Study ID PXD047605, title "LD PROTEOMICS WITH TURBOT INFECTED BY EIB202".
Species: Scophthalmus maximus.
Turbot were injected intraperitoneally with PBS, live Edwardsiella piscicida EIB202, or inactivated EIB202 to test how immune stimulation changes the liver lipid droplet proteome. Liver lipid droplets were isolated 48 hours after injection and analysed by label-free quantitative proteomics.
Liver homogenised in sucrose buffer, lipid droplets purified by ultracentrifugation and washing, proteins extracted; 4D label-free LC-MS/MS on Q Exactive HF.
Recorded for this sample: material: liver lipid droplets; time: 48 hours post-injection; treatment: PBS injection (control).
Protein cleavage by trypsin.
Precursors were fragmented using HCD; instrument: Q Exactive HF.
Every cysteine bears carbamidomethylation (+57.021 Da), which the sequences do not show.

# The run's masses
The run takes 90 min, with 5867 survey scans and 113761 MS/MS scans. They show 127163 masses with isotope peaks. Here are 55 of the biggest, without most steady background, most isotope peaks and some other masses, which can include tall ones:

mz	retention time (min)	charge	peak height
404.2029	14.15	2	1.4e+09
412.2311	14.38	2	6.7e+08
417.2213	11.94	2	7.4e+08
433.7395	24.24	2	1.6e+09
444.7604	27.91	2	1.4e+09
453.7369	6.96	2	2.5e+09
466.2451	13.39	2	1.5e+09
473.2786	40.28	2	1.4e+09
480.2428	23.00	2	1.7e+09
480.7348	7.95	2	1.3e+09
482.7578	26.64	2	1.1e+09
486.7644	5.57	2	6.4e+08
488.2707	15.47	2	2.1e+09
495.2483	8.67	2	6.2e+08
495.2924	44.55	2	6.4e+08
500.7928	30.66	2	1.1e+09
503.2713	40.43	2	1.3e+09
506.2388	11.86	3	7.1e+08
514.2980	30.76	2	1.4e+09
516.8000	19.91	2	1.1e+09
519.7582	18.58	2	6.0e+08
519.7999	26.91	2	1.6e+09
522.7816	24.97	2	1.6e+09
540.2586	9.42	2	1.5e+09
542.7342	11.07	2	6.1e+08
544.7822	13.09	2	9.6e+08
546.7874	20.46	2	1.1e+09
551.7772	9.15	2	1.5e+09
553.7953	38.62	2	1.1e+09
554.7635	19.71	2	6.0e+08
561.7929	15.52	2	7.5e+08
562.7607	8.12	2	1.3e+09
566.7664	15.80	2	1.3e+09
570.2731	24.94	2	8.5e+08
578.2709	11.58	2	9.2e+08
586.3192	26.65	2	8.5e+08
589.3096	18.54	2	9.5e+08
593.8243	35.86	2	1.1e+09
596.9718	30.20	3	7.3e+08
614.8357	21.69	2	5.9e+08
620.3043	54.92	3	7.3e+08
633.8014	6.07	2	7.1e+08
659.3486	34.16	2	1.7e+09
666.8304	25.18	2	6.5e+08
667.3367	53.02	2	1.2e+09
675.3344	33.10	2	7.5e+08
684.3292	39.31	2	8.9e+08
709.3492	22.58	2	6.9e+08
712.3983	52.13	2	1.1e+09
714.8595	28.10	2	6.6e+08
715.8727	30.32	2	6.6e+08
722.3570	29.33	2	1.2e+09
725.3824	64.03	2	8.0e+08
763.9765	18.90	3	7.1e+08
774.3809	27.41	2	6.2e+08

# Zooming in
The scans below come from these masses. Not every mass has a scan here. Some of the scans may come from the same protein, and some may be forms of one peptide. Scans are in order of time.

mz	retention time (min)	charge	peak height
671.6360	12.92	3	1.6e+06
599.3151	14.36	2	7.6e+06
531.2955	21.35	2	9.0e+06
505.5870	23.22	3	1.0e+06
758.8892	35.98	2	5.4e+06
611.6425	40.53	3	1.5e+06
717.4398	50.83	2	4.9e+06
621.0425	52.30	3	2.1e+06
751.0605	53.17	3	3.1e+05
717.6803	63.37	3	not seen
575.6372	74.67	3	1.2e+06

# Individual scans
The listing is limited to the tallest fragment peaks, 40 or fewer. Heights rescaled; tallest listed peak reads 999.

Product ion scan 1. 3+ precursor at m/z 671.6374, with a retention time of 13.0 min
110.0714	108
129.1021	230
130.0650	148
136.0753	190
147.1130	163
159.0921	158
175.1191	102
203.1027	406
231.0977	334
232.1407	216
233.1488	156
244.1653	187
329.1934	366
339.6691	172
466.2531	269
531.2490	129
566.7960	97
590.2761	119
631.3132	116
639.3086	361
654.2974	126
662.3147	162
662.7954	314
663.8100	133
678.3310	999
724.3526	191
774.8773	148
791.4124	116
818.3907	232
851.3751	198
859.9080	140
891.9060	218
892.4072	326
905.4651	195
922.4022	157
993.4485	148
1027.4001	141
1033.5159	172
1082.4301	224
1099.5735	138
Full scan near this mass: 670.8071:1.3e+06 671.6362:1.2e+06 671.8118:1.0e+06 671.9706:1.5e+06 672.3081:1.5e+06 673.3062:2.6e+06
Annotated peaks: 175.12 (y_1), 232.14 (y_2), 329.19 (y_3), 466.25 (y_4), 678.33 (y_6), 339.67 (y_6^2+), 791.41 (y_7), 905.47 (y_8), 1033.52 (y_9), 566.80 (y_10^2+), 631.31 (y_11^2+), 724.35 (y_13^2+), 774.88 (y_14^2+), 818.39 (y_15^2+), 891.91 (y_16^2+), 231.10 (b_2), 859.91 (y_16-CH4SO^2+), 203.10 (a_2), 110.07 (imm(H)), 892.41 (y_16^2+ 13C)
Call: TEM(ox)STGEEVQNLPDHPGR (0.99)
Protein: B30.2/SPRY domain-containing protein (si:ch211-14a17.10, A0A8D3E3G7)

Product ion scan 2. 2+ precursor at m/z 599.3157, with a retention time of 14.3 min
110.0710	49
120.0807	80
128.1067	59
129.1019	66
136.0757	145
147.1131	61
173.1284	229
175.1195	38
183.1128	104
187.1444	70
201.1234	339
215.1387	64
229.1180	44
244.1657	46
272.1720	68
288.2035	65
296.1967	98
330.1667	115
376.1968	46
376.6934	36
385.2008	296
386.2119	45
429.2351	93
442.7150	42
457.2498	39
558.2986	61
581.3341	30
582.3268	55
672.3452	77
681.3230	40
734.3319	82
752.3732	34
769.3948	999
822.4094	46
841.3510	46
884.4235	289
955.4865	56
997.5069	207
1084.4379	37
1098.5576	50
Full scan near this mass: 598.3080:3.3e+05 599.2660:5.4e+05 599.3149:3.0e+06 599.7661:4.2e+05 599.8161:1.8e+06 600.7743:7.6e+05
Annotated peaks: 175.12 (y_1), 272.17 (y_2), 386.21 (y_3), 457.25 (y_4), 558.30 (y_5), 672.35 (y_6), 769.39 (y_7), 385.20 (y_7^2+), 884.42 (y_8), 442.72 (y_8^2+), 997.51 (y_9), 1098.56 (y_10), 201.12 (b_2), 429.24 (b_4), 752.37 (y_7-NH3), 376.20 (y_7-H2O^2+), 183.11 (b_2-H2O), 296.20 (b_3-H2O), 173.13 (a_2), 187.14 (int. TL-CO), 215.14 (int. TL), 229.12 (int. LD), 330.17 (int. TLD)
Call: VTLDPNTANPR (0.99)
Protein: B30.2/SPRY domain-containing protein (si:ch211-14a17.10, A0A8D3E3G7)

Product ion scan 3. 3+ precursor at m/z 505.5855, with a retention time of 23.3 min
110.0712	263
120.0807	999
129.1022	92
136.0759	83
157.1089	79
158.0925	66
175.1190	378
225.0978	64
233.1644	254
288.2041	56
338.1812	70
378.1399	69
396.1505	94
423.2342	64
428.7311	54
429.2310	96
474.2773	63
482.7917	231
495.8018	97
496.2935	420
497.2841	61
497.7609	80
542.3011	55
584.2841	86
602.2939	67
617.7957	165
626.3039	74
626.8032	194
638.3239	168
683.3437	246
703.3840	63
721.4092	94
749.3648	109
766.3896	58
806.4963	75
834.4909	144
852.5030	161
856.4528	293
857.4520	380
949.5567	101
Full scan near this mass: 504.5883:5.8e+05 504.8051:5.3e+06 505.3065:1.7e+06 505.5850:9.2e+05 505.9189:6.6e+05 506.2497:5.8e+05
Annotated peaks: 175.12 (y_1), 423.23 (y_3), 638.32 (y_5), 766.39 (y_6), 225.10 (b_2), 338.18 (b_3), 602.29 (b_5), 749.36 (b_6), 157.11 (y_1-H2O), 158.09 (y_1-NH3), 584.28 (b_5-H2O), 110.07 (imm(H)), 120.08 (imm(F)), 136.08 (imm(Y))
Call: SHIYTFQSQTFR (0.99)
Protein: B30.2/SPRY domain-containing protein (si:ch211-14a17.10, A0A8D3E3G7)

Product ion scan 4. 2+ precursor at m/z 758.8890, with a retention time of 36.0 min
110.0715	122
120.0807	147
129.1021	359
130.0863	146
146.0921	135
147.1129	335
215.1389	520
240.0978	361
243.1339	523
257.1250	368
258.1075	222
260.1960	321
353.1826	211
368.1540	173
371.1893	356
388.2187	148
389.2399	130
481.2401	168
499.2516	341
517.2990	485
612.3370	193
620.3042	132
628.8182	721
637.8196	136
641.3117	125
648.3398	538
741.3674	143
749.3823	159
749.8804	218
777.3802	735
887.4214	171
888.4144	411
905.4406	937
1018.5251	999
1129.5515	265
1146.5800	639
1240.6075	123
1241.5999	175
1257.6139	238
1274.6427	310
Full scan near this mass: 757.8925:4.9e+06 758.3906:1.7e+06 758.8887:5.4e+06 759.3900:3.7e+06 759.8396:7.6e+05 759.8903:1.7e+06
Annotated peaks: 147.11 (y_1), 260.20 (y_2), 389.24 (y_3), 517.30 (y_5), 648.34 (y_6), 777.38 (y_7), 905.44 (y_8), 1018.53 (y_9), 1146.58 (y_10), 1274.64 (y_11), 637.82 (y_11^2+), 243.13 (b_2), 371.19 (b_3), 499.25 (b_4), 612.34 (b_5), 129.10 (y_1-H2O), 130.09 (y_1-NH3), 887.42 (y_8-H2O), 888.41 (y_8-NH3), 1129.55 (y_10-NH3), 1257.61 (y_11-NH3), 628.82 (y_11-H2O^2+), 353.18 (b_3-H2O), 481.24 (b_4-H2O), 215.14 (a_2), 749.88 (precursor-H2O^2+), 240.10 (int. EQ-H2O), 257.13 (int. QQ), 258.11 (int. EQ)
Call: LEQQLQEMGAELK (0.99)
Protein: B30.2/SPRY domain-containing protein (si:ch211-14a17.10, A0A8D3E3G7)

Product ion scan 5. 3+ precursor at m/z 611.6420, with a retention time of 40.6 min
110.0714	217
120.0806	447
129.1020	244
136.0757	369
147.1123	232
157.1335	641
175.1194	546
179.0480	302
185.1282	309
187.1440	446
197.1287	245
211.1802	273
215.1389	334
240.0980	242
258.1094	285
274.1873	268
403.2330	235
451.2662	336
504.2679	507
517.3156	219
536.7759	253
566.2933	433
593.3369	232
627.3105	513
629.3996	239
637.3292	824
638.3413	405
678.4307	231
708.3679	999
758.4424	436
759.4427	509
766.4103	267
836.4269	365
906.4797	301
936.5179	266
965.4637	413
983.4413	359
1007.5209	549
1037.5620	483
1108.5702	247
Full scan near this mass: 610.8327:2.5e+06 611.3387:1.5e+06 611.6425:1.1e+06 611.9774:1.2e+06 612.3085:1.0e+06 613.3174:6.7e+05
Annotated peaks: 175.12 (y_1), 451.27 (y_3), 566.29 (y_4), 637.33 (y_5), 708.37 (y_6), 836.43 (y_7), 965.46 (y_8), 627.31 (b_5), 258.11 (int. AAD), 136.08 (imm(Y))
Call: QLQQELQEQAADIYR (0.99)
Protein: B30.2/SPRY domain-containing protein (si:ch211-14a17.10, A0A8D3E3G7)

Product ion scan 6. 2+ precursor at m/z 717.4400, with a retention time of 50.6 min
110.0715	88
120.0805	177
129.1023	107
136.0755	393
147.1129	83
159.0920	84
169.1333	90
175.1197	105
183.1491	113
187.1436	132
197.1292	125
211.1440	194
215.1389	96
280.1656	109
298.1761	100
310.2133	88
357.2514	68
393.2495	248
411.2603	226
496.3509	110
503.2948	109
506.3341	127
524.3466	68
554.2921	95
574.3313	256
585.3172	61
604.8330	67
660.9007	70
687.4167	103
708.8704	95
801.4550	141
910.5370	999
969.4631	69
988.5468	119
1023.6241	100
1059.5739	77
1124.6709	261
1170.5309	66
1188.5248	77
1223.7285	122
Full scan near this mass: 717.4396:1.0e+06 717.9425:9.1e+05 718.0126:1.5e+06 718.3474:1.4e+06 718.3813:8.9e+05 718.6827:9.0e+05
Annotated peaks: 147.11 (y_1), 357.25 (y_3), 910.54 (y_8), 1023.62 (y_9), 1124.67 (y_10), 1223.73 (y_11), 660.90 (y_12^2+), 211.14 (b_2), 310.21 (b_3), 411.26 (b_4), 524.35 (b_5), 129.10 (y_1-H2O), 393.25 (b_4-H2O), 506.33 (b_5-H2O), 183.15 (a_2), 496.35 (a_5), 169.13 (int. PV-CO), 197.13 (int. PV), 280.17 (int. PVT-H2O), 298.18 (int. PVT), 554.29 (int. PVQTQ)
Call: LPVTIPVQTQPLK (0.99)
Protein: B30.2/SPRY domain-containing protein (si:ch211-14a17.10, A0A8D3E3G7)
Looks chimeric with: LTLDAGHDDSYYNLAQSLR (3+), giving 175.12 (y_1), 215.14 (b_2), 503.29 (y_4), 574.33 (y_5), 687.42 (y_6), 801.46 (y_7), 1188.52 (b_11)

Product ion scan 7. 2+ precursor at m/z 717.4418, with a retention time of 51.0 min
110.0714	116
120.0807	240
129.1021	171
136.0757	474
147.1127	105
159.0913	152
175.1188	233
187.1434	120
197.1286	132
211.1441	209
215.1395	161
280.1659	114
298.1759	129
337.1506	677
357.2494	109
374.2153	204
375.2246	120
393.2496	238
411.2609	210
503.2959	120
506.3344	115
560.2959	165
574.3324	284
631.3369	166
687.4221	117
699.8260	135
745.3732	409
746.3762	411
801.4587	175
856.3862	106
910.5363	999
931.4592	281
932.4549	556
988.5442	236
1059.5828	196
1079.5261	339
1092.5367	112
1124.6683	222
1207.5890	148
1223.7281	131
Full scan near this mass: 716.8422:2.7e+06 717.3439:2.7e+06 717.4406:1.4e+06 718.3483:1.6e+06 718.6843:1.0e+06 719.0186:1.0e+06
The same precursor as scan 6 and at about the same time. Shared peaks include scan 6's b_2, b_4, y_1, y_3, y_8, y_10 and y_11.
Annotated peaks: 147.11 (y_1), 357.25 (y_3), 910.54 (y_8), 1124.67 (y_10), 1223.73 (y_11), 211.14 (b_2), 411.26 (b_4), 129.10 (y_1-H2O), 393.25 (b_4-H2O), 506.33 (b_5-H2O), 280.17 (int. PVT-H2O), 298.18 (int. PVT)
Call: LPVTIPVQTQPLK (0.99)
Protein: B30.2/SPRY domain-containing protein (si:ch211-14a17.10, A0A8D3E3G7)
Looks chimeric with: EPQFWNAWAQR (2+), giving 175.12 (y_1), 374.22 (y_3), 560.30 (y_4), 745.37 (y_6), 931.46 (y_7)

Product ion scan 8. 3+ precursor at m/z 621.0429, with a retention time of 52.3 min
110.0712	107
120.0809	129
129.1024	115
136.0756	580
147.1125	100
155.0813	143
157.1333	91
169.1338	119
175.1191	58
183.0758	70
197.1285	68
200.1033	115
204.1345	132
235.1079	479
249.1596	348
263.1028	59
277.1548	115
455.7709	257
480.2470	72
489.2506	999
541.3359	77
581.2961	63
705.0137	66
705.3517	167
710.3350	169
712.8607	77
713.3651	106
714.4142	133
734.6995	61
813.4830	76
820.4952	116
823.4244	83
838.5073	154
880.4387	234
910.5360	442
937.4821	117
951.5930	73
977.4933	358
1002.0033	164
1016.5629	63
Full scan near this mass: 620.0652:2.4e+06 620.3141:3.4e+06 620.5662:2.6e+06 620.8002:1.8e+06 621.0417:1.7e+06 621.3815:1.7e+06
Relative to scan 7, the neutral mass is about 427.24 Da heavier. Shared peaks include that scan's y_1 and y_8. Shifted by that mass: that scan's b_4 to 838.51 (b_8 here).
Annotated peaks: 147.11 (y_1), 714.41 (y_6), 813.48 (y_7), 910.54 (y_8), 455.77 (y_8^2+), 541.34 (b_5), 838.51 (b_8), 951.59 (b_9), 129.10 (y_1-H2O), 820.50 (b_8-H2O), 157.13 (a_2)
Call: AIDKLPVTIPVQTQPLK (0.90)
Protein: B30.2/SPRY domain-containing protein (si:ch211-14a17.10, A0A8D3E3G7)
Looks chimeric with: DFPGIETFEGK (2+), giving 204.13 (y_2), 263.10 (b_2), 480.25 (y_4), 581.30 (y_5), 710.34 (y_6), 823.42 (y_7), 880.44 (y_8), 977.49 (y_9)

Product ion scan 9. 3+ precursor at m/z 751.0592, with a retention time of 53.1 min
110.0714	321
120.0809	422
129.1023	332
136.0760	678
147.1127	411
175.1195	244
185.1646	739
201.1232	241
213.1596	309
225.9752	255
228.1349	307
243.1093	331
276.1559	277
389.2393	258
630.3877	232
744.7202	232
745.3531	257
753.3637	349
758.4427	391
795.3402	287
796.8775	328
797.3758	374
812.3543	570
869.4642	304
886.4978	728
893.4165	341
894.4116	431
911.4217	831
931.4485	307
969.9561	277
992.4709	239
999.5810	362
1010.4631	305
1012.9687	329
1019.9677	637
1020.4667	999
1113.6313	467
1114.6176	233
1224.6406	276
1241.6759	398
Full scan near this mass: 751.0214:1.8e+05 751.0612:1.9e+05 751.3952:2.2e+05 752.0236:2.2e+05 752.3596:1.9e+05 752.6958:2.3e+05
Annotated peaks: 147.11 (y_1), 276.16 (y_2), 389.24 (y_3), 630.39 (y_5), 758.44 (y_6), 886.50 (y_7), 999.58 (y_8), 1113.63 (y_9), 1241.68 (y_10), 812.35 (b_7), 911.42 (b_8), 129.10 (y_1-H2O), 869.46 (y_7-NH3), 893.42 (b_8-H2O), 992.47 (b_9-H2O), 228.13 (int. VQ), 243.11 (int. QN)
Call: QPQQSQDVVQNLQQQLLEK (0.99)
Protein: B30.2/SPRY domain-containing protein (si:ch211-14a17.10, A0A8D3E3G7)

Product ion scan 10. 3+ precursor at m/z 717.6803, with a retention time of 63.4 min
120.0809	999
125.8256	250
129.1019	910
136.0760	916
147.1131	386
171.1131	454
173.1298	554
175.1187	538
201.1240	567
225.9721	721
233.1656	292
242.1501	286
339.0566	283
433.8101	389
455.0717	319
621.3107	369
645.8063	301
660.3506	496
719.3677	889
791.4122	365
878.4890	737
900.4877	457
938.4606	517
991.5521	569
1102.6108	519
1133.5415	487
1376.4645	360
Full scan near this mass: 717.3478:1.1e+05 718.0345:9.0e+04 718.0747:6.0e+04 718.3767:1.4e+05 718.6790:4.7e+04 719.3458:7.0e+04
Annotated peaks: none
Call: unknown

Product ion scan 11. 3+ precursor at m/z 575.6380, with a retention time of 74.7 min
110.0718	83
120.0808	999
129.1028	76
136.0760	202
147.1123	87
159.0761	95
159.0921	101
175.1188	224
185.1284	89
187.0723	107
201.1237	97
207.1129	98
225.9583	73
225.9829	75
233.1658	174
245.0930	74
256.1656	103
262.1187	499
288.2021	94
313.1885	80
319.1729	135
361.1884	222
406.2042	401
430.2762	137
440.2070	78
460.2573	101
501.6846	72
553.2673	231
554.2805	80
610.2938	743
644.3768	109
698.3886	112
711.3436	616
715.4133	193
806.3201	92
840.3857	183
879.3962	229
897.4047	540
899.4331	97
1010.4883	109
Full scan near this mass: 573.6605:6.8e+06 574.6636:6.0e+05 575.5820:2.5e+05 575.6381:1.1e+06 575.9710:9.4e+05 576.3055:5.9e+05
Annotated peaks: 175.12 (y_1), 319.17 (y_3), 406.20 (y_4), 553.27 (y_5), 610.29 (y_6), 711.34 (y_7), 840.39 (y_8), 897.40 (y_9), 1010.49 (y_10), 262.12 (b_2), 361.19 (b_3), 460.26 (b_4), 644.38 (b_6), 715.41 (b_7), 879.40 (y_9-H2O), 245.09 (b_2-NH3), 698.39 (b_7-NH3), 159.08 (int. TG), 185.13 (int. LA), 187.07 (int. GE), 256.17 (int. LAA), 313.19 (int. NVV), 120.08 (imm(F))
Call: FNVVLAALGETGFSSGR (0.99)
Protein: B30.2/SPRY domain-containing protein (si:ch211-14a17.10, A0A8D3E3G7)

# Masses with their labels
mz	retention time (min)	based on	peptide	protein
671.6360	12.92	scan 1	TEM(ox)STGEEVQNLPDHPGR	si:ch211-14a17.10
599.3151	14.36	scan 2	VTLDPNTANPR	si:ch211-14a17.10
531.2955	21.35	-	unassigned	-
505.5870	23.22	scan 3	SHIYTFQSQTFR	si:ch211-14a17.10
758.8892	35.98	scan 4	LEQQLQEMGAELK	si:ch211-14a17.10
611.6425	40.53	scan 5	QLQQELQEQAADIYR	si:ch211-14a17.10
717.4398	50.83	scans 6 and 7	LPVTIPVQTQPLK	si:ch211-14a17.10
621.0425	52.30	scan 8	AIDKLPVTIPVQTQPLK	si:ch211-14a17.10
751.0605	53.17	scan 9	QPQQSQDVVQNLQQQLLEK	si:ch211-14a17.10
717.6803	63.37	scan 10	unassigned	-
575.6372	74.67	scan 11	FNVVLAALGETGFSSGR	si:ch211-14a17.10

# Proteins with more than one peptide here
- Scans 1, 2, 3, 4, 5, 6, 7, 8, 9 and 11: 9 peptides of B30.2/SPRY domain-containing protein (si:ch211-14a17.10, A0A8D3E3G7). These scans cover residues 1082-1094, 1125-1143, 1149-1163, 1188-1198, 1206-1240, 1289-1305 and 1326-1337 of its 1369 residues.